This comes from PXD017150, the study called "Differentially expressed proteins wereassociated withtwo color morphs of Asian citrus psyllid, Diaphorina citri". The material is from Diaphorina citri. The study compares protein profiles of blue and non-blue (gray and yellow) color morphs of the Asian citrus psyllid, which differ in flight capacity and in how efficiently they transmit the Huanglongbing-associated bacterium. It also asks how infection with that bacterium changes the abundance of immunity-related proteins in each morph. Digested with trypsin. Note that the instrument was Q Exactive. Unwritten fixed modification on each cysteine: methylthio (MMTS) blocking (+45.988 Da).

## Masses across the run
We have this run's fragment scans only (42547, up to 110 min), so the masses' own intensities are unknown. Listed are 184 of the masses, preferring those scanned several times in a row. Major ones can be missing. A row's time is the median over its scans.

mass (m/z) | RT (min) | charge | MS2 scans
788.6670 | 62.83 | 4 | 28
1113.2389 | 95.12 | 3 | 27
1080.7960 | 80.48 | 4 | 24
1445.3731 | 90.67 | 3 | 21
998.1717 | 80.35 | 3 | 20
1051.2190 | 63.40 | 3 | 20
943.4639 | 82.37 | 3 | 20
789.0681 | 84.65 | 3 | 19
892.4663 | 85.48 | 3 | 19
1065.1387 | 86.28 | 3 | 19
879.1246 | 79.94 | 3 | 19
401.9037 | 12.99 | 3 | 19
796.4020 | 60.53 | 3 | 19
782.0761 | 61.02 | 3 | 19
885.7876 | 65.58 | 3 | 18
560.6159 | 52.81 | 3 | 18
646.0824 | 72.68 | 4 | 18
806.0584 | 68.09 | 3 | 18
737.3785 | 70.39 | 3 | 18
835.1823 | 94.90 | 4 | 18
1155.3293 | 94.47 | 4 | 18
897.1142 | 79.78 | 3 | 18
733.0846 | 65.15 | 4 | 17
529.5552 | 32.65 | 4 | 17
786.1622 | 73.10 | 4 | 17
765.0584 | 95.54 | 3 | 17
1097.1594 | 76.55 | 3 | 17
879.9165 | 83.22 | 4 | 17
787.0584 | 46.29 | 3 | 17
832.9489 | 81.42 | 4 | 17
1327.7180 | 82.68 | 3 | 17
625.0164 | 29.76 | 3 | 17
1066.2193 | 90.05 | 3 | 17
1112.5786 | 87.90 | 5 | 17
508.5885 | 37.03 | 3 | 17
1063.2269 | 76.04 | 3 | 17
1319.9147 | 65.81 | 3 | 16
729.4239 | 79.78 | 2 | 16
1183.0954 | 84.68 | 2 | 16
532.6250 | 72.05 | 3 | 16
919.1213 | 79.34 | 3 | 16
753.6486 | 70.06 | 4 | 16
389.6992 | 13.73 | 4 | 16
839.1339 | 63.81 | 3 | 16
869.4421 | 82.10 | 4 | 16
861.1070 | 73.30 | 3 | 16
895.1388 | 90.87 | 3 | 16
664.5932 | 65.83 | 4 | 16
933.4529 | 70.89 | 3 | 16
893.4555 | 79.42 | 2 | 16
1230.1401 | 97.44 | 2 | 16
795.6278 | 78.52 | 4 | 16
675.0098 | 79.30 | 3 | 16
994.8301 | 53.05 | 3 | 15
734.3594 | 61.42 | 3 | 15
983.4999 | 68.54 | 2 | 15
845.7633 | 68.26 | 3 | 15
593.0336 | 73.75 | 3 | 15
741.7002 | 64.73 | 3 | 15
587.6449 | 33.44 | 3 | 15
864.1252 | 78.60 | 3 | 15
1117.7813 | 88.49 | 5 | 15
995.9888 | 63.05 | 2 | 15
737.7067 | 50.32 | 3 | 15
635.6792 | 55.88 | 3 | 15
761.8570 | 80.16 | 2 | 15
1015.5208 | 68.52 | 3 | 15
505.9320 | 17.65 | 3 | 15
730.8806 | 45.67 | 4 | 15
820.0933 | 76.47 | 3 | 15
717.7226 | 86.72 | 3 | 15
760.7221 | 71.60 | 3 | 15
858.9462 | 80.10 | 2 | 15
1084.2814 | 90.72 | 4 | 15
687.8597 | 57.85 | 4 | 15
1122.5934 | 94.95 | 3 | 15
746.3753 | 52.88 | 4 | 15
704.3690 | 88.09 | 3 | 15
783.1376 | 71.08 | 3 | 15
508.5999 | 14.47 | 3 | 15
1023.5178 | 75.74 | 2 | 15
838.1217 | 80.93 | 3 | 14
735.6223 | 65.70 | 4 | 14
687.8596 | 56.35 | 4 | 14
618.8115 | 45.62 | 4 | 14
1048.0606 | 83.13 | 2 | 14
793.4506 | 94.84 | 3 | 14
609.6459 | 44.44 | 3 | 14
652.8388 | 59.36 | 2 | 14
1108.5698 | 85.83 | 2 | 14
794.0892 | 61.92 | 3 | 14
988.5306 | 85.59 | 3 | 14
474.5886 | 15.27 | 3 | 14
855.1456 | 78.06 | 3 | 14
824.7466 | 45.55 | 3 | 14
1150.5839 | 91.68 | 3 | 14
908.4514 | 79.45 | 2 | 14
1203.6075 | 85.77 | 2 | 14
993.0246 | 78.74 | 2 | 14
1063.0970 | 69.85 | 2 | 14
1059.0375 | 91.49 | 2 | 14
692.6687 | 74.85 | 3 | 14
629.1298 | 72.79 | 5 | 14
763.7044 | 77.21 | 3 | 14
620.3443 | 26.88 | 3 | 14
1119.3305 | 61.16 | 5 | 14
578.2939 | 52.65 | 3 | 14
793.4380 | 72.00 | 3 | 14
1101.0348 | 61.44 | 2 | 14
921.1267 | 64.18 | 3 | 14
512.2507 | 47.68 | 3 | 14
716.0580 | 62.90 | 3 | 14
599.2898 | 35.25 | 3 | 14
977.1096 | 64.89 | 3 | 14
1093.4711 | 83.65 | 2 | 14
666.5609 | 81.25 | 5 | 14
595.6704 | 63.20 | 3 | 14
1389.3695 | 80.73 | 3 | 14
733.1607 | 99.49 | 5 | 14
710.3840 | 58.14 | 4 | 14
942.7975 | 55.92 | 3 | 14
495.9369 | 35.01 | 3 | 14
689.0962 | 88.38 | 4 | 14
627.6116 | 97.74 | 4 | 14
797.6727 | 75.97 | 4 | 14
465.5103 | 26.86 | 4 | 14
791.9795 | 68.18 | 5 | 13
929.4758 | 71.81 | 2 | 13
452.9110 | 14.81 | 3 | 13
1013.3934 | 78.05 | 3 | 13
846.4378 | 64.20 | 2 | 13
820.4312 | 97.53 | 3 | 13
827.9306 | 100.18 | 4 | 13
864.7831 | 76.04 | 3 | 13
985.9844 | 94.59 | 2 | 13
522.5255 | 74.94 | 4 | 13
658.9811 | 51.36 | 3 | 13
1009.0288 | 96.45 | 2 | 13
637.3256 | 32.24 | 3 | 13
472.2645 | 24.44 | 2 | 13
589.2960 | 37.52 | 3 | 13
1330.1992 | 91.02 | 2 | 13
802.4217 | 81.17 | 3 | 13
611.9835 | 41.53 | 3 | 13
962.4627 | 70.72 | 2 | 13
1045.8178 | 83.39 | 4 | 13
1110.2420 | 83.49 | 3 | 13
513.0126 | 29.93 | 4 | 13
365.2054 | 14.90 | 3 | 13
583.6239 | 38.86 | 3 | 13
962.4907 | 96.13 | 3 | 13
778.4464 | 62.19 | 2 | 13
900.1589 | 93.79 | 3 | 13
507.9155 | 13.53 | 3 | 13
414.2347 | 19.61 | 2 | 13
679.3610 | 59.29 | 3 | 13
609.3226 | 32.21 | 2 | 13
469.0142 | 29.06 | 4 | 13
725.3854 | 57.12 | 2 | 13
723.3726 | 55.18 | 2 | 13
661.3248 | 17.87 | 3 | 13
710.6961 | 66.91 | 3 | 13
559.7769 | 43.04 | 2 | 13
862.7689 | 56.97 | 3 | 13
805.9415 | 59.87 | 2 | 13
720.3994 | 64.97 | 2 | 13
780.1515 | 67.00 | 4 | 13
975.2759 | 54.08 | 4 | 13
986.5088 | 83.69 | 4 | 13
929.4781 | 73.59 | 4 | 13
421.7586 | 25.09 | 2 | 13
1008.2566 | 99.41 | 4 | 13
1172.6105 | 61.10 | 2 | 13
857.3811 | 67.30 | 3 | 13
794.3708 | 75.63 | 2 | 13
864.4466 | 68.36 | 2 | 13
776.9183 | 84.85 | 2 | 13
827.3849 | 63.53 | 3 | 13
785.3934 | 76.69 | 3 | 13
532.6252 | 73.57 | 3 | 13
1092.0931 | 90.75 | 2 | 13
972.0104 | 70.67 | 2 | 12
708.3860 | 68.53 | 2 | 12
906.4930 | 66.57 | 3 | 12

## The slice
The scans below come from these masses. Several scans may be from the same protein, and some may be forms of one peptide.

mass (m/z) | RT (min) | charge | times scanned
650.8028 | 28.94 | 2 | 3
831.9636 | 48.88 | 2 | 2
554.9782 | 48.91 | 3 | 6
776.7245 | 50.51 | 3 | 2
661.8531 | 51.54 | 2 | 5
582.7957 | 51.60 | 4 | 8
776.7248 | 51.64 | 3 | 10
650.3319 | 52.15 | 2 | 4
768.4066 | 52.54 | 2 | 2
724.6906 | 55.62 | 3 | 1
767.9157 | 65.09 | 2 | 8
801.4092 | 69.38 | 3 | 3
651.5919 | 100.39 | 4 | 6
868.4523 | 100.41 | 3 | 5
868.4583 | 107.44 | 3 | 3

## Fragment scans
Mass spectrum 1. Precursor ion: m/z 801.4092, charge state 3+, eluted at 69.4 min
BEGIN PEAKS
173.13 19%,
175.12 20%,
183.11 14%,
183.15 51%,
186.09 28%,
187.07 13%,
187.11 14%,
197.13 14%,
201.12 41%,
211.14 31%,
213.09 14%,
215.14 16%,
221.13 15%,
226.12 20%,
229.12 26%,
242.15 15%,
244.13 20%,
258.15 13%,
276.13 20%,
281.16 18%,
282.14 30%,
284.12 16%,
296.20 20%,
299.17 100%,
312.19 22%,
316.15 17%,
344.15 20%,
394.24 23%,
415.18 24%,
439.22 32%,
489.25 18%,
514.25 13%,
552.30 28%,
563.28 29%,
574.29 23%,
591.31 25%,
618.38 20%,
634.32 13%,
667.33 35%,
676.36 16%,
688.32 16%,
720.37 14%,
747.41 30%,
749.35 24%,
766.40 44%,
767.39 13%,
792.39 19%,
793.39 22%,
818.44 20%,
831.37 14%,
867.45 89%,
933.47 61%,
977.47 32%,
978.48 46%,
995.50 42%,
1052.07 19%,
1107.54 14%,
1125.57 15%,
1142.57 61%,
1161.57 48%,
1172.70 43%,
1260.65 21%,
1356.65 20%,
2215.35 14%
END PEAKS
Putative IDs:
#1 AIKDYGVADIDVFQTVDLYEK (confidence 0.99)
Source protein: Transgelin (LOC103518515, A0A1S3DH29)
Fragment matches: 173.13 [int(TV-CO)], 183.11 [int(TV-H2O)], 187.07 [int(AD)], 201.12 [int(TV)], 229.12 [int(DI)], 244.13 [int(KD)], 258.15 [y2-H2O], 276.13 [int(FQ)], 296.20 [b3-NH3], 316.15 [int(TVD)], 344.15 [int(DID)], 415.18 [int(ADID)], 439.22 [y3], 489.25 [y8-H2O^2], 552.30 [y4], 563.28 [y9-NH3^2], 574.29 [b5-NH3], 591.31 [b5], 667.33 [y5], 747.41 [b7], 766.40 [y6], 818.44 [b8], 867.45 [y7], 933.47 [b9], 978.48 [y8-NH3], 995.50 [y8], 1142.57 [y9], 1161.57 [b11], 1260.65 [b12], 1356.65 [y11]

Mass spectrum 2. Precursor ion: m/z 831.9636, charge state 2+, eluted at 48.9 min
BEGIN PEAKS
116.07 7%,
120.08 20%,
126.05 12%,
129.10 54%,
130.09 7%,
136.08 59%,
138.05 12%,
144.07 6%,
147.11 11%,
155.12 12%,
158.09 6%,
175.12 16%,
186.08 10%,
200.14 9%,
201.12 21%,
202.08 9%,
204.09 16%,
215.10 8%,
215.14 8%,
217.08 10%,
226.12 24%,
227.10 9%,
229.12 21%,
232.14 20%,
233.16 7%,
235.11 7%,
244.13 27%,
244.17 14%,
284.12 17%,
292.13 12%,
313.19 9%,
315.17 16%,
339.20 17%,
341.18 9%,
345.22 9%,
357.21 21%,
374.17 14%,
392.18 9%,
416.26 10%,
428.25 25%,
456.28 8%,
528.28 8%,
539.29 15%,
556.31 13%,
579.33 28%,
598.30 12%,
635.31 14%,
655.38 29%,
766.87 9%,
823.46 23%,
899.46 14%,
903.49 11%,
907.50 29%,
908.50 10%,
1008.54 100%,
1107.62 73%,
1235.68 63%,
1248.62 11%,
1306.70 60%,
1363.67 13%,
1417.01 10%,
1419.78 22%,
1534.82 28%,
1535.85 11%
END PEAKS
Putative IDs:
#1 KDIAQVTNTIYALGR (confidence 0.99)
Source protein: Transgelin (LOC103518515, A0A1S3DH29)
Fragment matches: 136.08 [imm. Y], 158.09 [y1-NH3], 175.12 [y1], 201.12 [int(VT)], 215.14 [int(TI)], 226.12 [b2-H2O], 227.10 [b2-NH3], 229.12 [int(DI)], 232.14 [y2], 235.11 [int(YA)], 244.13 [b2], 313.19 [int(IAQ)], 315.17 [int(VTN)], 339.20 [b3-H2O], 345.22 [y3], 357.21 [b3], 416.26 [y4], 428.25 [b4], 539.29 [b5-NH3], 556.31 [b5], 579.33 [y5], 655.38 [b6], 823.46 [prec-NH3^2], 907.50 [y8], 1008.54 [y9], 1107.62 [y10], 1235.68 [y11], 1306.70 [y12], 1419.78 [y13], 1534.82 [y14]

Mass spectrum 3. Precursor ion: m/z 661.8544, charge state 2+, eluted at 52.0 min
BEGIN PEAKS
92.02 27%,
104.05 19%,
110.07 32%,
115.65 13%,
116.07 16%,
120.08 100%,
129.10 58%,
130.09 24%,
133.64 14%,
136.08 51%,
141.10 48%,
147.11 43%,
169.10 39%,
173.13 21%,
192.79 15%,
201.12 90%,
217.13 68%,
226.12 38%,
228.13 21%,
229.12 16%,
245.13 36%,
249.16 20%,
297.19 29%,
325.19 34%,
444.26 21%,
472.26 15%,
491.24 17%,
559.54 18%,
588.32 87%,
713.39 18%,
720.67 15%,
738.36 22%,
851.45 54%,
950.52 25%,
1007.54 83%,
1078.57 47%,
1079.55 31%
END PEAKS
Putative IDs:
#1 FPAGVLYEDAIK (confidence 0.99)
Source protein: Transgelin (LOC103518515, A0A1S3DH29)
Fragment matches: 120.08 [imm. F], 129.10 [y1-H2O], 130.09 [y1-NH3], 136.08 [imm. Y], 141.10 [int(PA-CO)], 147.11 [y1], 169.10 [int(PA)], 217.13 [a2], 226.12 [int(PAG)], 228.13 [int(AGV)], 245.13 [b2], 325.19 [int(PAGV)], 444.26 [a5], 472.26 [b5], 588.32 [y11^2], 738.36 [y6], 851.45 [y7], 950.52 [y8], 1007.54 [y9], 1078.57 [y10]

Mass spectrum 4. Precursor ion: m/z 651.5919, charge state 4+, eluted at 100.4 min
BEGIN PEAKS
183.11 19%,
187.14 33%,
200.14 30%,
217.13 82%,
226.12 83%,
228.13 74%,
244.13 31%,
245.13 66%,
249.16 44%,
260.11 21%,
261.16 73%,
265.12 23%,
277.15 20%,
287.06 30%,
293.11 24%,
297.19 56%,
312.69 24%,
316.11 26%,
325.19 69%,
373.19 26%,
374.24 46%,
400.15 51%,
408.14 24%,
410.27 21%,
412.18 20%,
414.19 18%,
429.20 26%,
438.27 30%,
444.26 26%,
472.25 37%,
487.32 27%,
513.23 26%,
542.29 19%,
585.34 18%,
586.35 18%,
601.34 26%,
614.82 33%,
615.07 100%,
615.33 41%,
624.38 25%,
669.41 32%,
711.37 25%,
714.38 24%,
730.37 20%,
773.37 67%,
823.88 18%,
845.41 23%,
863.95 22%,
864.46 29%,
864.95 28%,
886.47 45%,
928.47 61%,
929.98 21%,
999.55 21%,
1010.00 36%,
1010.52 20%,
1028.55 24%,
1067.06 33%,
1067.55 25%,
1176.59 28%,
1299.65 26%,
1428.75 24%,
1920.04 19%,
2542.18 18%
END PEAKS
Putative IDs:
#1 FPAGVLYEDAIKDGQILCHLINK (confidence 0.99)
Source protein: Transgelin (LOC103518515, A0A1S3DH29)
Fragment matches: 217.13 [a2], 226.12 [int(PAG)], 228.13 [int(AGV)], 244.13 [y2-NH3], 245.13 [b2], 261.16 [y2], 312.69 [y5^2], 316.11 [int(EDA)], 325.19 [int(PAGV)], 373.19 [b4], 374.24 [y3], 400.15 [int(LCH)], 408.14 [int(YED)], 414.19 [int(DGQI)], 429.20 [int(KDGQ)], 438.27 [int(PAGVL)], 444.26 [a5], 472.25 [b5], 487.32 [y4], 513.23 [int(ILCH)], 585.34 [b6], 601.34 [int(PAGVLY)], 624.38 [y5], 711.37 [y18^3], 714.38 [y12^2], 773.37 [y6], 863.95 [y15^2], 864.46 [y15^2+i], 886.47 [y7], 928.47 [y16^2], 999.55 [y8], 1010.00 [y17^2], 1176.59 [b11], 1299.65 [y11]

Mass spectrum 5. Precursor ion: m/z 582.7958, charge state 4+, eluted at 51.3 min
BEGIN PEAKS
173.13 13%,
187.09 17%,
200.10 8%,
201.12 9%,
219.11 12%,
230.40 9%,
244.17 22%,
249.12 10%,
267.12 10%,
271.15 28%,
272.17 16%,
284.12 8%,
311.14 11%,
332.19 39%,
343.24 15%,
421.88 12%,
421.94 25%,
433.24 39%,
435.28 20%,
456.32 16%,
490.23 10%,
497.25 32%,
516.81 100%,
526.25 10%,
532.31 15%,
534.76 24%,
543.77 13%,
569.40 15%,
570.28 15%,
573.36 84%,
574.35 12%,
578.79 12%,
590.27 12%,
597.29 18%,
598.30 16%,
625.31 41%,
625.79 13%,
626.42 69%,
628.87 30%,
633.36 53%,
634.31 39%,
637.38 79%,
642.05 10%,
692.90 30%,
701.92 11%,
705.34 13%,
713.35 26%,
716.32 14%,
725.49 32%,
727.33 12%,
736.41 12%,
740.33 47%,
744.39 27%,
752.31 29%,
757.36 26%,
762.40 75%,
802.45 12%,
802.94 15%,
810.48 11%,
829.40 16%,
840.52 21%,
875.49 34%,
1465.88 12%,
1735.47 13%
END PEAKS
Putative IDs:
#1 RNPEQDKEAQAWIETVTGQK (confidence 0.99)
Source protein: Transgelin (LOC103518515, A0A1S3DH29)
Fragment matches: 271.15 [b2], 332.19 [y3], 433.24 [y4], 490.23 [b8-H2O^2], 497.25 [b4], 526.25 [b9-NH3^2], 532.31 [y5], 534.76 [b9^2], 543.77 [y19^4], 590.27 [b10-NH3^2], 625.31 [b5], 625.79 [b11-NH3^2], 633.36 [y6], 634.31 [b11^2], 727.33 [b12^2], 740.33 [b6], 744.39 [y7-H2O], 762.40 [y7], 875.49 [y8]

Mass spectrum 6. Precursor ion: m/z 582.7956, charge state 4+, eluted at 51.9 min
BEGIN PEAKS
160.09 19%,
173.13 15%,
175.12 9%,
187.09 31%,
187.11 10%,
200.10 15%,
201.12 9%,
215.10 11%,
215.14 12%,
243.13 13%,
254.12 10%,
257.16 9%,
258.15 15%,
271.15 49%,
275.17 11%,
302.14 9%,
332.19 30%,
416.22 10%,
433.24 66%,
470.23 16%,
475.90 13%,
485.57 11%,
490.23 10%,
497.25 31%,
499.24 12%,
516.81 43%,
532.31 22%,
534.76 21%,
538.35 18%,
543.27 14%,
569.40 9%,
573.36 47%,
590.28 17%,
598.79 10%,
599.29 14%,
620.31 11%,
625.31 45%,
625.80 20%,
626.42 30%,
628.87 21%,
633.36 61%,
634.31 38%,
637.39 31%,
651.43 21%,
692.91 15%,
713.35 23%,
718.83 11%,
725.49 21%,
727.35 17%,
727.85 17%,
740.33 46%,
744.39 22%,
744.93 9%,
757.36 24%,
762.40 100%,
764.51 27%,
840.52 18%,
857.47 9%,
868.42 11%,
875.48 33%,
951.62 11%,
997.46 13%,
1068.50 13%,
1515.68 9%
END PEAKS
The same precursor as scan 5. Recurring here: that scan's b11^2, b12^2, y3, y4, y5, y6, y7 and y8.
Putative IDs:
#1 RNPEQDKEAQAWIETVTGQK (confidence 0.99)
Source protein: Transgelin (LOC103518515, A0A1S3DH29)
Fragment matches: 173.13 [int(TV-CO)], 200.10 [int(AQ)], 201.12 [int(TV)], 215.14 [int(IE-CO)], 243.13 [int(IE)], 254.12 [b2-NH3], 257.16 [y2-H2O], 258.15 [y2-NH3], 271.15 [b2], 275.17 [y2], 332.19 [y3], 416.22 [y4-NH3], 433.24 [y4], 490.23 [b8-H2O^2], 497.25 [b4], 499.24 [b8^2], 532.31 [y5], 534.76 [b9^2], 590.28 [b10-NH3^2], 598.79 [b10^2], 599.29 [b10^2+i], 625.31 [b5], 625.80 [b11-NH3^2], 633.36 [y6], 634.31 [b11^2], 718.83 [b12-NH3^2], 727.35 [b12^2], 727.85 [b12^2+i], 740.33 [b6], 744.39 [y7-H2O], 762.40 [y7], 857.47 [y8-H2O], 868.42 [b7], 875.48 [y8], 997.46 [b8], 1068.50 [b9]

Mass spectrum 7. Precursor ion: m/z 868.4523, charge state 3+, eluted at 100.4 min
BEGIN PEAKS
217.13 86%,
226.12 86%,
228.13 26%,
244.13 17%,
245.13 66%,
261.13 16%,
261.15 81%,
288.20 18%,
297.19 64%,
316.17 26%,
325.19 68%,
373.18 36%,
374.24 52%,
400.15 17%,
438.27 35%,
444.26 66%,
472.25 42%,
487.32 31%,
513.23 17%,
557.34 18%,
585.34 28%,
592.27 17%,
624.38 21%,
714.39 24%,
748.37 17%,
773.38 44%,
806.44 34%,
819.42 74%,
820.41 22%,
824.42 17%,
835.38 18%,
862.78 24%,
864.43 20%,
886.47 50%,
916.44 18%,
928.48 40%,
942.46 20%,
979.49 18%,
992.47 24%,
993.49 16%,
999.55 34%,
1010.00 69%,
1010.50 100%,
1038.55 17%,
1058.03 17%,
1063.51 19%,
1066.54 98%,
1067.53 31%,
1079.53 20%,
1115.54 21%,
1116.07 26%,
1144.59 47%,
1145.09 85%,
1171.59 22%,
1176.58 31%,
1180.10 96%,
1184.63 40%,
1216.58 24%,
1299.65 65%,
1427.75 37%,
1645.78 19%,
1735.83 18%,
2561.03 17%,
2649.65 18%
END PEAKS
The same neutral mass as scan 4, in a different charge state and at about the same time. Shared peaks include that scan's y5, y6, y7, y8, y11, y12^2, y16^2 and y17^2.
Putative IDs:
#1 FPAGVLYEDAIKDGQILCHLINK (confidence 0.99)
Source protein: Transgelin (LOC103518515, A0A1S3DH29)
Fragment matches: 217.13 [a2], 226.12 [int(PAG)], 228.13 [int(IN)], 244.13 [y2-NH3], 245.13 [b2], 261.15 [y2], 316.17 [b3], 325.19 [int(PAGV)], 373.18 [b4], 374.24 [y3], 400.15 [int(LCH)], 438.27 [int(PAGVL)], 444.26 [a5], 472.25 [b5], 487.32 [y4], 513.23 [int(ILCH)], 557.34 [a6], 585.34 [b6], 624.38 [y5], 714.39 [y12^2], 773.38 [y6], 806.44 [y14^2], 819.42 [y22^3], 862.78 [prec-NH3^3], 886.47 [y7], 928.48 [y16^2], 992.47 [b9], 999.55 [y8], 1010.00 [y17^2], 1010.50 [y17^2+i], 1058.03 [y18-NH3^2], 1063.51 [b10], 1066.54 [y18^2], 1115.54 [b20^2], 1116.07 [y19^2], 1144.59 [y20^2], 1145.09 [y20^2+i], 1171.59 [y21-NH3^2], 1176.58 [b11], 1180.10 [y21^2], 1184.63 [y10], 1299.65 [y11], 1427.75 [y12]

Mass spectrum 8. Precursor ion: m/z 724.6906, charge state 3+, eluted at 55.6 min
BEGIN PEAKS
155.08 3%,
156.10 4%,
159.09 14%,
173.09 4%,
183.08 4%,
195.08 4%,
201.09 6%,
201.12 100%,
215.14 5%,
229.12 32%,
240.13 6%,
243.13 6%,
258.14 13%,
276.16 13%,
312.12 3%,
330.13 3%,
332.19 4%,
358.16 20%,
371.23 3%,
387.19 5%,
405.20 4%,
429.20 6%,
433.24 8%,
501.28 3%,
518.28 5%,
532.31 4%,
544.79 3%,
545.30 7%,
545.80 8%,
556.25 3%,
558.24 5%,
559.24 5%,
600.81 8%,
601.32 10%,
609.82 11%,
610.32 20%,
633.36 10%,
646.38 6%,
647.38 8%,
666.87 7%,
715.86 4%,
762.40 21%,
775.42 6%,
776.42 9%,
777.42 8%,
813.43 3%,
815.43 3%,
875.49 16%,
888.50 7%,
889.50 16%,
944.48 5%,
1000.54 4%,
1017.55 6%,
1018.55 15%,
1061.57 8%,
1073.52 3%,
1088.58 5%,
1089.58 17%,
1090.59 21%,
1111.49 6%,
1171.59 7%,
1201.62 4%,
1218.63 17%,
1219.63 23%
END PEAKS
Against scan 6, this peptide measures about 156.10 Da lighter. Shared peaks include that scan's y3, y4, y5, y6, y7 and y8. Shifted by that mass, divided by the ion's charge: that scan's b11^2 to 556.25 (b10^2 here).
Putative IDs:
#1 NPEQDKEAQAWIETVTGQK (confidence 0.90)
Source protein: Transgelin (LOC103518515, A0A1S3DH29)
Fragment matches: 159.09 [imm. W], 195.08 [b2-NH3], 258.14 [y2-NH3], 332.19 [y3], 433.24 [y4], 532.31 [y5], 556.25 [b10^2], 633.36 [y6], 762.40 [y7], 875.49 [y8], 1061.57 [y9]

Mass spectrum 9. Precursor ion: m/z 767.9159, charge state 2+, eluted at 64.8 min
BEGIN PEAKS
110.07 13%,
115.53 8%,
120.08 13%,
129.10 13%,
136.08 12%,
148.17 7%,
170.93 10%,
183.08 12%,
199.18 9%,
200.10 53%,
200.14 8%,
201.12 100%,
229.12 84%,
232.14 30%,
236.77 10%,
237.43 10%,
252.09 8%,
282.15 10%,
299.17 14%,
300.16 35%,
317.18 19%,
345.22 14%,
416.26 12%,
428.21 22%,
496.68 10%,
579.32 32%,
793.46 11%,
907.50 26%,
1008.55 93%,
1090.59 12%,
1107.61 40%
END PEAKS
Against scan 2, this peptide measures about 128.10 Da lighter. The peaks in common include scan 2's y2, y3, y4, y5, y8, y9 and y10. Moved by the same mass: that scan's b3 to 229.12 (b2 here), b4 to 300.16 (b3 here), b5 to 428.21 (b4 here).
Putative IDs:
#1 DIAQVTNTIYALGR (confidence 0.99)
Source protein: Transgelin (LOC103518515, A0A1S3DH29)
Fragment matches: 136.08 [imm. Y], 200.10 [int(AQ)], 201.12 [a2], 229.12 [b2], 232.14 [y2], 282.15 [b3-H2O], 299.17 [int(AQV)], 300.16 [b3], 345.22 [y3], 416.26 [y4], 428.21 [b4], 579.32 [y5], 793.46 [y7], 907.50 [y8], 1008.55 [y9], 1090.59 [y10-NH3], 1107.61 [y10]

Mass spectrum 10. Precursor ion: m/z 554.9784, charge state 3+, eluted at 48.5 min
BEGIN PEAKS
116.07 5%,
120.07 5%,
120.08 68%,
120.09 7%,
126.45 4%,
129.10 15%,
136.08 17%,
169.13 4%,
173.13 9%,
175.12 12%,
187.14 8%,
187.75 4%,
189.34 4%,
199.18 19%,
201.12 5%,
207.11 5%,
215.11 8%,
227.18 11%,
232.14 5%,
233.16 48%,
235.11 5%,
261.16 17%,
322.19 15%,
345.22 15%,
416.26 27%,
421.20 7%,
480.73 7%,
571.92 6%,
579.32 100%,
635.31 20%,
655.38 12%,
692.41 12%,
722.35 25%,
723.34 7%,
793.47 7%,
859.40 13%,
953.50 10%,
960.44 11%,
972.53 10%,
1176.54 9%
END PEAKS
Same neutral mass as scan 2, at another charge and at about the same time. Recurring here: scan 2's b6, y1, y2, y3, y4 and y5.
Putative IDs:
#1 KDIAQVTNTIYALGR (confidence 0.99)
Source protein: Transgelin (LOC103518515, A0A1S3DH29)
Fragment matches: 136.08 [imm. Y], 175.12 [y1], 215.11 [y2-NH3], 232.14 [y2], 345.22 [y3], 416.26 [y4], 579.32 [y5], 655.38 [b6], 692.41 [y6], 953.50 [b9-H2O]

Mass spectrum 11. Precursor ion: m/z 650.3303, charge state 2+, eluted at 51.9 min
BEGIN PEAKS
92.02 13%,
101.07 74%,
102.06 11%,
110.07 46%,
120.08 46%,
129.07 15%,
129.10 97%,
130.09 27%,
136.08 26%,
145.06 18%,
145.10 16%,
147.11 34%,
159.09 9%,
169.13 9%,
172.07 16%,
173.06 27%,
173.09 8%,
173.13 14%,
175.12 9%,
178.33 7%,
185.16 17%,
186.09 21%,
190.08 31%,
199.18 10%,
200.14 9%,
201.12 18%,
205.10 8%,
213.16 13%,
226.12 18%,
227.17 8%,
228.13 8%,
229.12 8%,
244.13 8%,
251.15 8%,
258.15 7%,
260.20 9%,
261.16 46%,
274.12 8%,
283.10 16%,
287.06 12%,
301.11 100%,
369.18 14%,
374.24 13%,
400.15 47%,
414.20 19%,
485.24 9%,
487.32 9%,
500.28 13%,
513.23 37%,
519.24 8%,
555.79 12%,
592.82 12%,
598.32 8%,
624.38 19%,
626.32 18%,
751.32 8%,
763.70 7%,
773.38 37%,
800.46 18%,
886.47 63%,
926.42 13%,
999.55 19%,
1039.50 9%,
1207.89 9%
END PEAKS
Relative to scan 7, the neutral mass is about 1303.69 Da lighter. Shared peaks include that scan's y2, y3, y4, y5, y6, y7 and y8.
Putative IDs:
#1 DGQILCHLINK (confidence 0.99)
Source protein: Transgelin (LOC103518515, A0A1S3DH29)
Fragment matches: 101.07 [imm. Q], 110.07 [imm. H], 129.10 [y1-H2O], 130.09 [y1-NH3], 145.06 [a2], 147.11 [y1], 173.06 [b2], 186.09 [int(GQ)], 199.18 [int(IL-CO)], 200.14 [int(IN-CO)], 227.17 [int(IL)], 228.13 [int(IN)], 244.13 [y2-NH3], 251.15 [int(HL)], 261.16 [y2], 283.10 [b3-H2O], 287.06 [int(CH)], 301.11 [b3], 374.24 [y3], 400.15 [int(LCH)], 414.20 [b4], 487.32 [y4], 500.28 [y8^2], 513.23 [int(ILCH)], 555.79 [y9-NH3^2], 592.82 [y10^2], 624.38 [y5], 773.38 [y6], 886.47 [y7], 926.42 [b8], 999.55 [y8], 1039.50 [b9]

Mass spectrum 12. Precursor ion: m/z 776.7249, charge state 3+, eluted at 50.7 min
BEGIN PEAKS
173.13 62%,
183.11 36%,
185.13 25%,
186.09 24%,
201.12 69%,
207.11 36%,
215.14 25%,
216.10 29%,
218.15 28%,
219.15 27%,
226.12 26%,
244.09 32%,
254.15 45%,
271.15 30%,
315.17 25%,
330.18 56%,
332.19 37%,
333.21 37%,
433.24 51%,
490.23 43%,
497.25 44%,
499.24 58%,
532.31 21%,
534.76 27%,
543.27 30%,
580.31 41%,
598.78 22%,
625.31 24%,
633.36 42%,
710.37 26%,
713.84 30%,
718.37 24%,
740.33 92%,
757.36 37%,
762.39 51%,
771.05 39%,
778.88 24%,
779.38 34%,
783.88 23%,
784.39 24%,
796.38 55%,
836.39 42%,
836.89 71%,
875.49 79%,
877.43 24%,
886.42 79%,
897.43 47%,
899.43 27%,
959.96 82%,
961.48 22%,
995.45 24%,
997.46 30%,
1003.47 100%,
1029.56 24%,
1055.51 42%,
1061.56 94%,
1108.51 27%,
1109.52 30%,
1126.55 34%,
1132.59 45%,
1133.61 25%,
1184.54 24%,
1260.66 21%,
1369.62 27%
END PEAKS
The same neutral mass as scan 6, in a different charge state. Recurring here: that scan's b9^2, b10^2, y3, y4, y5, y6, y7 and y8.
Putative IDs:
#1 RNPEQDKEAQAWIETVTGQK (confidence 0.99)
Source protein: Transgelin (LOC103518515, A0A1S3DH29)
Fragment matches: 271.15 [b2], 315.17 [y3-NH3], 332.19 [y3], 433.24 [y4], 490.23 [b8-H2O^2], 497.25 [b4], 499.24 [b8^2], 532.31 [y5], 534.76 [b9^2], 598.78 [b10^2], 625.31 [b5], 633.36 [y6], 740.33 [b6], 762.39 [y7], 771.05 [prec-NH3^3], 783.88 [b13^2], 784.39 [b13^2+i], 875.49 [y8], 997.46 [b8], 1061.56 [y9], 1132.59 [y10], 1260.66 [y11]

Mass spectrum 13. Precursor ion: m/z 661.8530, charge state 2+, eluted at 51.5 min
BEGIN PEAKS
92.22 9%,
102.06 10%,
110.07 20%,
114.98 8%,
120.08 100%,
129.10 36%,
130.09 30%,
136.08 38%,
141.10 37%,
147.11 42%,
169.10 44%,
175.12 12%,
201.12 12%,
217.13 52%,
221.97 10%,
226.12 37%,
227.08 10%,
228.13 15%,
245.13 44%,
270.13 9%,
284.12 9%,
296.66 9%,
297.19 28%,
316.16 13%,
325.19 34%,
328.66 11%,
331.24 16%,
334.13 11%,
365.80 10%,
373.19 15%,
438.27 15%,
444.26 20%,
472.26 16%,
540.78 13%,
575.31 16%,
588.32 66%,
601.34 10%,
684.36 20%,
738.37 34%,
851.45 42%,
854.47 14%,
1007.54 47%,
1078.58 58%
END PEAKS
The same precursor as scan 3. Recurring here: that scan's b2, b5, y1, y6, y7, y9, y10 and y11^2.
Putative IDs:
#1 FPAGVLYEDAIK (confidence 0.99)
Source protein: Transgelin (LOC103518515, A0A1S3DH29)
Fragment matches: 102.06 [imm. E], 120.08 [imm. F], 129.10 [y1-H2O], 130.09 [y1-NH3], 136.08 [imm. Y], 141.10 [int(PA-CO)], 147.11 [y1], 169.10 [int(PA)], 217.13 [a2], 226.12 [int(PAG)], 228.13 [int(AGV)], 245.13 [b2], 316.16 [b3], 325.19 [int(PAGV)], 331.24 [y3], 373.19 [b4], 438.27 [int(PAGVL)], 444.26 [a5], 472.26 [b5], 575.31 [y5], 588.32 [y11^2], 601.34 [int(PAGVLY)], 738.37 [y6], 851.45 [y7], 1007.54 [y9], 1078.58 [y10]

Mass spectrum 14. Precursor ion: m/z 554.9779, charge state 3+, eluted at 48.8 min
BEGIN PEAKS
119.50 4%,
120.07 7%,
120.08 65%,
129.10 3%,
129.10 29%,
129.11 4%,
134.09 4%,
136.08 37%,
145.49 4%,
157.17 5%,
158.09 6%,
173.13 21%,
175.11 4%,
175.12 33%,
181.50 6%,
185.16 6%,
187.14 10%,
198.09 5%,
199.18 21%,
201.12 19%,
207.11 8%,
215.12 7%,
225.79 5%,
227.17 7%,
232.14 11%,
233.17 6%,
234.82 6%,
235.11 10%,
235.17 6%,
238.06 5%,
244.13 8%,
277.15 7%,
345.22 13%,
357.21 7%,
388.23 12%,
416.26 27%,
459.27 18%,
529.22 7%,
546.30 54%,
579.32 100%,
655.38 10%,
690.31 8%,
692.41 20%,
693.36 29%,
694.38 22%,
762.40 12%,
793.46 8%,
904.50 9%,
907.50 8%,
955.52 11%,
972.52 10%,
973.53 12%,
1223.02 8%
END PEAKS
The same neutral mass as scan 2, in a different charge state and at about the same time. Recurring here: that scan's b3, b6, y1, y2, y3, y4, y5 and y8.
Putative IDs:
#1 KDIAQVTNTIYALGR (confidence 0.99)
Source protein: Transgelin (LOC103518515, A0A1S3DH29)
Fragment matches: 136.08 [imm. Y], 158.09 [y1-NH3], 175.12 [y1], 215.12 [y2-NH3], 232.14 [y2], 244.13 [b2], 345.22 [y3], 357.21 [b3], 416.26 [y4], 579.32 [y5], 655.38 [b6], 692.41 [y6], 907.50 [y8]

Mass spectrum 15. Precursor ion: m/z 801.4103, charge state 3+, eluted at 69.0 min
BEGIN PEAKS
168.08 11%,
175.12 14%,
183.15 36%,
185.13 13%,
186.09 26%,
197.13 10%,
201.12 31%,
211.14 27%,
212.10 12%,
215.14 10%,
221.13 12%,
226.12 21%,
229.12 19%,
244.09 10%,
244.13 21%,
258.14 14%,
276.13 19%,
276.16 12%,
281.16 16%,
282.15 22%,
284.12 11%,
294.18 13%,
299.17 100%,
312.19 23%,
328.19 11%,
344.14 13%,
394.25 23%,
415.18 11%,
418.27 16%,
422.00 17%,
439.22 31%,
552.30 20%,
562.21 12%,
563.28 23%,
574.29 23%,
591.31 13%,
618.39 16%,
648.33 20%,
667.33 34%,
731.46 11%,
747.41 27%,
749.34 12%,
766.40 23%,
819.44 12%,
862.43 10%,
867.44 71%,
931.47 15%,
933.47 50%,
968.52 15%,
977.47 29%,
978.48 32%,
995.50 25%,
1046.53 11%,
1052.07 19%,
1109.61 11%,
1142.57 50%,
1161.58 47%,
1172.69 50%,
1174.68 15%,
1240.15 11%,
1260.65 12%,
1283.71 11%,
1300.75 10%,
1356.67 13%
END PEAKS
The same precursor as scan 1 and at about the same time. Recurring here: that scan's y3, y4, y5, y6, y7, y8, y9 and y11.
Putative IDs:
#1 AIKDYGVADIDVFQTVDLYEK (confidence 0.99)
Source protein: Transgelin (LOC103518515, A0A1S3DH29)
Fragment matches: 185.13 [b2], 201.12 [int(TV)], 229.12 [int(DI)], 244.13 [int(KD)], 258.14 [y2-H2O], 276.13 [int(FQ)], 276.16 [y2], 328.19 [int(IDV)], 344.14 [int(DID)], 415.18 [int(ADID)], 439.22 [y3], 552.30 [y4], 563.28 [y9-NH3^2], 574.29 [b5-NH3], 591.31 [b5], 648.33 [b6], 667.33 [y5], 747.41 [b7], 766.40 [y6], 867.44 [y7], 933.47 [b9], 978.48 [y8-NH3], 995.50 [y8], 1142.57 [y9], 1161.58 [b11], 1260.65 [b12], 1356.67 [y11]

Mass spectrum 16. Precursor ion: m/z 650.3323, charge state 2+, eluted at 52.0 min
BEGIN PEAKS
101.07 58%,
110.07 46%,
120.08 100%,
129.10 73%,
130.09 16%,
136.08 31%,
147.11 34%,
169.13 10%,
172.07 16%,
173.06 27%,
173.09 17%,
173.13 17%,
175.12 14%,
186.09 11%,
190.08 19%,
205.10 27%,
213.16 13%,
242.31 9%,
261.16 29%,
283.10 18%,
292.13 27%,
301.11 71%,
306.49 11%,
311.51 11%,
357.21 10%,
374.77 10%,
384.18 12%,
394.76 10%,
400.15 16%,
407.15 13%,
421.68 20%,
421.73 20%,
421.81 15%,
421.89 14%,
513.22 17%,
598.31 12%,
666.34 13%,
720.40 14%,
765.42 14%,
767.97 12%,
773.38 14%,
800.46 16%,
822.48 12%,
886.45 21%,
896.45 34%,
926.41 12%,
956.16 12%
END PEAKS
Same precursor as scan 11 and at about the same time. Recurring here: scan 11's b2, b3, b8, y1, y2, y6 and y7.
Putative IDs:
#1 DGQILCHLINK (confidence 0.99)
Source protein: Transgelin (LOC103518515, A0A1S3DH29)
Fragment matches: 101.07 [imm. Q], 110.07 [imm. H], 129.10 [y1-H2O], 130.09 [y1-NH3], 147.11 [y1], 173.06 [b2], 261.16 [y2], 283.10 [b3-H2O], 301.11 [b3], 357.21 [y3-NH3], 400.15 [int(LCH)], 773.38 [y6], 886.45 [y7], 926.41 [b8]

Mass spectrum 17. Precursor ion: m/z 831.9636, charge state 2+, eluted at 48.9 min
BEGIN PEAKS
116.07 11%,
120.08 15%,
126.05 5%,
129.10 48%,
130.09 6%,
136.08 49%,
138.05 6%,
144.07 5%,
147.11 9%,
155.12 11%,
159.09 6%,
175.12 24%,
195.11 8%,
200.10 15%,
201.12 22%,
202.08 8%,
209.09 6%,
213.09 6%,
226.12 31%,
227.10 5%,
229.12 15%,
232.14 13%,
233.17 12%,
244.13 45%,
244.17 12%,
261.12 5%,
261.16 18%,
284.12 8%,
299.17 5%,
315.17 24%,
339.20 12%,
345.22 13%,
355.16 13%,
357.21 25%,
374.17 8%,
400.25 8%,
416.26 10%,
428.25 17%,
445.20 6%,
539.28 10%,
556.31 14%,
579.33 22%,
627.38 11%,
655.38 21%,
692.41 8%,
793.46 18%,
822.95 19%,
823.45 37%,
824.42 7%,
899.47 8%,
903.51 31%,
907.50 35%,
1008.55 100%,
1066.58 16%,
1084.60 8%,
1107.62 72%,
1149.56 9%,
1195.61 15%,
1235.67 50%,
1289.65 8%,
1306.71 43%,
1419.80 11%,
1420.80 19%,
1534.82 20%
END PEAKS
Same precursor as scan 2 and at about the same time. Recurring here: that scan's y5, y8, y9, y10, y11, y12, y13 and y14.
Putative IDs:
#1 KDIAQVTNTIYALGR (confidence 0.99)
Source protein: Transgelin (LOC103518515, A0A1S3DH29)
Fragment matches: 136.08 [imm. Y], 175.12 [y1], 200.10 [int(AQ)], 201.12 [int(VT)], 226.12 [b2-H2O], 227.10 [b2-NH3], 229.12 [int(DI)], 232.14 [y2], 244.13 [b2], 299.17 [int(AQV)], 315.17 [int(VTN)], 339.20 [b3-H2O], 345.22 [y3], 357.21 [b3], 400.25 [a4], 416.26 [y4], 428.25 [b4], 539.28 [b5-NH3], 556.31 [b5], 579.33 [y5], 627.38 [a6], 655.38 [b6], 692.41 [y6], 793.46 [y7], 823.45 [prec-NH3^2], 907.50 [y8], 1008.55 [y9], 1066.58 [b10-H2O], 1084.60 [b10], 1107.62 [y10], 1235.67 [y11], 1306.71 [y12], 1419.80 [y13], 1420.80 [y13+i], 1534.82 [y14]

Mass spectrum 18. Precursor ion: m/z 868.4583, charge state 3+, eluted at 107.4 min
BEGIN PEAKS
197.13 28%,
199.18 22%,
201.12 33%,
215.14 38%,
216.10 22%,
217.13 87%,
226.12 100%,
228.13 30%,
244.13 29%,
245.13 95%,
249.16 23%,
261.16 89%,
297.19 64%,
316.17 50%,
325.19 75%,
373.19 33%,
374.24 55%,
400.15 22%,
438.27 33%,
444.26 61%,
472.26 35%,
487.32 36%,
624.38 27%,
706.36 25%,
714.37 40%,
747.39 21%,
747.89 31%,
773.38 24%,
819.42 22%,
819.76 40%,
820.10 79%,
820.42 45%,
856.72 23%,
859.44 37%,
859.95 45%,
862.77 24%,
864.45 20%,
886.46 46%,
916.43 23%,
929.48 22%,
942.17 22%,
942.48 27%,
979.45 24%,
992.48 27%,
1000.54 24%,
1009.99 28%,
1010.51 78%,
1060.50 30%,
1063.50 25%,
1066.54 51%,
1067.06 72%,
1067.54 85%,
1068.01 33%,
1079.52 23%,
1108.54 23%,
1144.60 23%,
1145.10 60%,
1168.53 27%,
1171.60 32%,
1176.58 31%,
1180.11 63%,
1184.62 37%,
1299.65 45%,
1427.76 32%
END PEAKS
Same neutral mass as scan 4, in a different charge state, but 7 min later. Recurring here: scan 4's y3, y4, y5, y6, y7, y11, y12^2 and y17^2.
Putative IDs:
#1 FPAGVLYEDAIKDGQILCHLINK (confidence 0.90)
Source protein: Transgelin (LOC103518515, A0A1S3DH29)
Fragment matches: 217.13 [a2], 226.12 [int(PAG)], 228.13 [int(IN)], 244.13 [y2-NH3], 245.13 [b2], 261.16 [y2], 316.17 [b3], 325.19 [int(PAGV)], 373.19 [b4], 374.24 [y3], 400.15 [int(LCH)], 438.27 [int(PAGVL)], 444.26 [a5], 472.26 [b5], 487.32 [y4], 624.38 [y5], 714.37 [y12^2], 773.38 [y6], 859.44 [b16^2], 862.77 [prec-NH3^3], 886.46 [y7], 992.48 [b9], 1009.99 [y17^2], 1063.50 [b10], 1066.54 [y18^2], 1144.60 [y20^2], 1145.10 [y20^2+i], 1171.60 [y21-NH3^2], 1176.58 [b11], 1180.11 [y21^2], 1184.62 [y10], 1299.65 [y11], 1427.76 [y12]

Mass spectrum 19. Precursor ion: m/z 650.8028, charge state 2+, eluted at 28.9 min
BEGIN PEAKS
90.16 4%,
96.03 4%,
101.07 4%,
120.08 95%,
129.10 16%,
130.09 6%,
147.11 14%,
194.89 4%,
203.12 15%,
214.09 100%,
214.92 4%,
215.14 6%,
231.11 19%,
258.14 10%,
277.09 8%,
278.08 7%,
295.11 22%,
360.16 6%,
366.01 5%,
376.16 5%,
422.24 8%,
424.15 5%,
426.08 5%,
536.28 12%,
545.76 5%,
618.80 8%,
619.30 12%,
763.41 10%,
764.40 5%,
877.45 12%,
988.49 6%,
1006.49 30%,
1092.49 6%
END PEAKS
Putative IDs:
#1 FM[Oxidation]ENINNFQK (confidence 0.99)
Source protein: Transgelin (LOC103518515, A0A1S3DH29)
Fragment matches: 101.07 [imm. Q], 120.08 [imm. F], 129.10 [y1-H2O], 130.09 [y1-NH3], 147.11 [y1], 231.11 [b2-CH4SO], 258.14 [y2-NH3], 277.09 [int(M[Oxidation]E)], 295.11 [b2], 360.16 [b3-CH4SO], 376.16 [int(NNF)], 422.24 [y3], 424.15 [b3], 536.28 [y4], 618.80 [prec-CH4SO^2], 619.30 [prec-CH4SO^2+i], 763.41 [y6], 877.45 [y7], 988.49 [y8-H2O], 1006.49 [y8]

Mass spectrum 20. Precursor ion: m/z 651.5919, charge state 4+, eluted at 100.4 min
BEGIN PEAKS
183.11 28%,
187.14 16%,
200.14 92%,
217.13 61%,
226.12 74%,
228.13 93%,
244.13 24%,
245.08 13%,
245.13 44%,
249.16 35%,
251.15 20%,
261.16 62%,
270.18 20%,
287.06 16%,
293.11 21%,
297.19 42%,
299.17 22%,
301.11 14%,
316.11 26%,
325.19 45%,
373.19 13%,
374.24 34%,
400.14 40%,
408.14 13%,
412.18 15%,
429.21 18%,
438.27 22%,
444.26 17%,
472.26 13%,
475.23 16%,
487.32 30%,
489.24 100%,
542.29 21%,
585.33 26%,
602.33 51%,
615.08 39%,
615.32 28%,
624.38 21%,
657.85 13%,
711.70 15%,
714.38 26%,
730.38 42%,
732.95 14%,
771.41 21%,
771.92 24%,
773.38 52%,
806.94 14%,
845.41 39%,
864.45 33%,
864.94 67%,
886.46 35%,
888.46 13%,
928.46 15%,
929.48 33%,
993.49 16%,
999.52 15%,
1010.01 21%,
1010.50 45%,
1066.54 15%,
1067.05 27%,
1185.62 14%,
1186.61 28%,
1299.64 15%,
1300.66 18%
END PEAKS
Same precursor as scan 4 and at about the same time. The peaks in common include that scan's y4, y5, y6, y7, y11, y12^2, y16^2 and y17^2.
Putative IDs:
#1 FPAGVLYEDAIKDGQILCHLINK (confidence 0.99)
Source protein: Transgelin (LOC103518515, A0A1S3DH29)
Fragment matches: 217.13 [a2], 226.12 [int(PAG)], 228.13 [int(AGV)], 244.13 [y2-NH3], 245.13 [b2], 261.16 [y2], 270.18 [int(GVL)], 299.17 [int(GQI)], 301.11 [int(DGQ)], 316.11 [int(EDA)], 325.19 [int(PAGV)], 373.19 [b4], 374.24 [y3], 400.14 [int(LCH)], 408.14 [int(YED)], 429.21 [int(KDGQ)], 438.27 [int(PAGVL)], 444.26 [a5], 472.26 [b5], 487.32 [y4], 585.33 [b6], 624.38 [y5], 714.38 [y12^2], 730.38 [b7-H2O], 773.38 [y6], 886.46 [y7], 928.46 [y16^2], 1010.01 [y17^2], 1010.50 [y17^2+i], 1066.54 [y18^2], 1067.05 [y18^2+i], 1299.64 [y11]

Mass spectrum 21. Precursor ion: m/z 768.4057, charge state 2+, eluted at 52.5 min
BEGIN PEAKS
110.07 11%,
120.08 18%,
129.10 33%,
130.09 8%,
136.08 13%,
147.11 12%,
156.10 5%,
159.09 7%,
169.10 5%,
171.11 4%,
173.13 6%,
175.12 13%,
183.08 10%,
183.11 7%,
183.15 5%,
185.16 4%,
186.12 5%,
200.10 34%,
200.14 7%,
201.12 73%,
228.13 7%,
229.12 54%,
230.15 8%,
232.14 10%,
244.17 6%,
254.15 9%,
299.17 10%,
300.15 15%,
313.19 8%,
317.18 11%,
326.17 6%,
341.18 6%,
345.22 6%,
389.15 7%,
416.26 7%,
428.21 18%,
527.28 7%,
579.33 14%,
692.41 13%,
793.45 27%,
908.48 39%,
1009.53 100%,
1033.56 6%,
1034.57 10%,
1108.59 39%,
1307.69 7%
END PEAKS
Against scan 9, the neutral mass is about 0.98 Da heavier. The peaks in common include scan 9's b2, b3, b4, y2, y3, y4, y5 and y7. Shifted by that mass: scan 9's y8 to 908.48, y9 to 1009.53, y10 to 1108.59.
Putative IDs:
#1 DIAQVTN[Deamidated]TIYALGR (confidence 0.99)
Source protein: Transgelin (LOC103518515, A0A1S3DH29)
Fragment matches: 136.08 [imm. Y], 171.11 [int(LG)], 175.12 [y1], 200.10 [int(AQ)], 200.14 [int(QV-CO)], 201.12 [a2], 228.13 [int(QV)], 229.12 [b2], 232.14 [y2], 299.17 [int(AQV)], 300.15 [b3], 313.19 [int(IAQ)], 345.22 [y3], 416.26 [y4], 428.21 [b4], 527.28 [b5], 579.33 [y5], 692.41 [y6], 793.45 [y7], 908.48 [y8], 1009.53 [y9], 1108.59 [y10], 1307.69 [y12]

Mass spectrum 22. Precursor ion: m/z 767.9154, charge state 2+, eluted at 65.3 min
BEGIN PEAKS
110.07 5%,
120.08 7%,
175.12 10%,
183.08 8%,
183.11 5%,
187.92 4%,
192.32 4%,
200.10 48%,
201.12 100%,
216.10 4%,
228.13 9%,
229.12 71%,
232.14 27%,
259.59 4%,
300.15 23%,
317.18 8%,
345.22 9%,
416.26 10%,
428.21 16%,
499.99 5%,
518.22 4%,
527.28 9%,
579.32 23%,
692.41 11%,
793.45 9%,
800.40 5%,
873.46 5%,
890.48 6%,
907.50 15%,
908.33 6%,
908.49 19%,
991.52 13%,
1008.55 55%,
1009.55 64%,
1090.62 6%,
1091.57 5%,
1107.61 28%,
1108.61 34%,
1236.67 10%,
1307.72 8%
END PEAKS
The same precursor as scan 9. Recurring here: scan 9's y2, y3, y4, y5, y7, y8, y9 and y10.
Putative IDs:
#1 DIAQVTNTIYALGR (confidence 0.99)
Source protein: Transgelin (LOC103518515, A0A1S3DH29)
Fragment matches: 175.12 [y1], 200.10 [int(AQ)], 201.12 [a2], 216.10 [int(TN)], 228.13 [int(QV)], 229.12 [b2], 232.14 [y2], 300.15 [b3], 345.22 [y3], 416.26 [y4], 428.21 [b4], 527.28 [b5], 579.32 [y5], 692.41 [y6], 793.45 [y7], 890.48 [y8-NH3], 907.50 [y8], 991.52 [y9-NH3], 1008.55 [y9], 1009.55 [y9+i], 1107.61 [y10], 1108.61 [y10+i]

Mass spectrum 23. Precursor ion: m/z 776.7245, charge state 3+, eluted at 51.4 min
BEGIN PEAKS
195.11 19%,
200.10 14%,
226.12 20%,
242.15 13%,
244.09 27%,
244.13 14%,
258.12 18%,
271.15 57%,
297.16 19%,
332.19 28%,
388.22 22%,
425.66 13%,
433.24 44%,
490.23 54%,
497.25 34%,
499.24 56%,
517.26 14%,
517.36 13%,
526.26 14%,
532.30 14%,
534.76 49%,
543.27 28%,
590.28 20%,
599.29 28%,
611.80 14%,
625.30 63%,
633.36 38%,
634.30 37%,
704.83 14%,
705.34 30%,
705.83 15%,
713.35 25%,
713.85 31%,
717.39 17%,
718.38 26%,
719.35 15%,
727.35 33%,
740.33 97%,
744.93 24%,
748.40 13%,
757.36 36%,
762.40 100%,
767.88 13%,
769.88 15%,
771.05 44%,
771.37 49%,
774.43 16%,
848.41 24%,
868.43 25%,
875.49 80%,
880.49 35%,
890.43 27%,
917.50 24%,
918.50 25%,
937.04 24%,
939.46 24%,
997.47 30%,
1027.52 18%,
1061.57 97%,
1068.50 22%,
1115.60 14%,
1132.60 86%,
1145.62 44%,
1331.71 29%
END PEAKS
The same precursor as scan 12. The peaks in common include scan 12's y3, y4, y5, y6, y7, y8, y9 and y10.
Putative IDs:
#1 RNPEQDKEAQAWIETVTGQK (confidence 0.99)
Source protein: Transgelin (LOC103518515, A0A1S3DH29)
Fragment matches: 200.10 [int(AQ)], 244.09 [int(QD)], 244.13 [int(DK)], 258.12 [int(AW)], 271.15 [b2], 332.19 [y3], 433.24 [y4], 490.23 [b8-H2O^2], 497.25 [b4], 499.24 [b8^2], 532.30 [y5], 534.76 [b9^2], 590.28 [b10-NH3^2], 625.30 [b5], 633.36 [y6], 634.30 [b11^2], 727.35 [b12^2], 740.33 [b6], 762.40 [y7], 771.05 [prec-NH3^3], 848.41 [b14^2], 868.43 [b7], 875.49 [y8], 890.43 [b15-NH3^2], 939.46 [b16-H2O^2], 997.47 [b8], 1027.52 [b18^2], 1061.57 [y9], 1068.50 [b9], 1132.60 [y10], 1331.71 [y12]

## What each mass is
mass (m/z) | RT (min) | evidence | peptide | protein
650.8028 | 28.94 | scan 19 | FM[Oxidation]ENINNFQK | Transgelin (A0A1S3DH29)
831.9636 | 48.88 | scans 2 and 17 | KDIAQVTNTIYALGR | Transgelin (A0A1S3DH29)
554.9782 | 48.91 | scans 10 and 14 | KDIAQVTNTIYALGR | Transgelin (A0A1S3DH29)
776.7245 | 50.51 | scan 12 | RNPEQDKEAQAWIETVTGQK | Transgelin (A0A1S3DH29)
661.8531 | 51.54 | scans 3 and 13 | FPAGVLYEDAIK | Transgelin (A0A1S3DH29)
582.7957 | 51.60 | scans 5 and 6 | RNPEQDKEAQAWIETVTGQK | Transgelin (A0A1S3DH29)
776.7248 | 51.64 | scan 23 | RNPEQDKEAQAWIETVTGQK | Transgelin (A0A1S3DH29)
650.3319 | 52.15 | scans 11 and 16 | DGQILCHLINK | Transgelin (A0A1S3DH29)
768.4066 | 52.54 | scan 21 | DIAQVTN[Deamidated]TIYALGR | Transgelin (A0A1S3DH29)
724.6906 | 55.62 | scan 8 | NPEQDKEAQAWIETVTGQK | Transgelin (A0A1S3DH29)
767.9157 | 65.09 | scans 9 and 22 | DIAQVTNTIYALGR | Transgelin (A0A1S3DH29)
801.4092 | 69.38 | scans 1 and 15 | AIKDYGVADIDVFQTVDLYEK | Transgelin (A0A1S3DH29)
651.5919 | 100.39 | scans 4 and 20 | FPAGVLYEDAIKDGQILCHLINK | Transgelin (A0A1S3DH29)
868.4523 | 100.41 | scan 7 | FPAGVLYEDAIKDGQILCHLINK | Transgelin (A0A1S3DH29)
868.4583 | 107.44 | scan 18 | FPAGVLYEDAIKDGQILCHLINK | Transgelin (A0A1S3DH29)

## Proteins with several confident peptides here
- Scans 1, 2, 3, 4, 5, 6, 7, 8, 9, 10, 11, 12, 13, 14, 15, 16, 17, 18, 19, 20, 21, 22 and 23: 9 peptides of Transgelin (LOC103518515, A0A1S3DH29). These scans cover residues 15-57 and 75-120 of its 184 residues.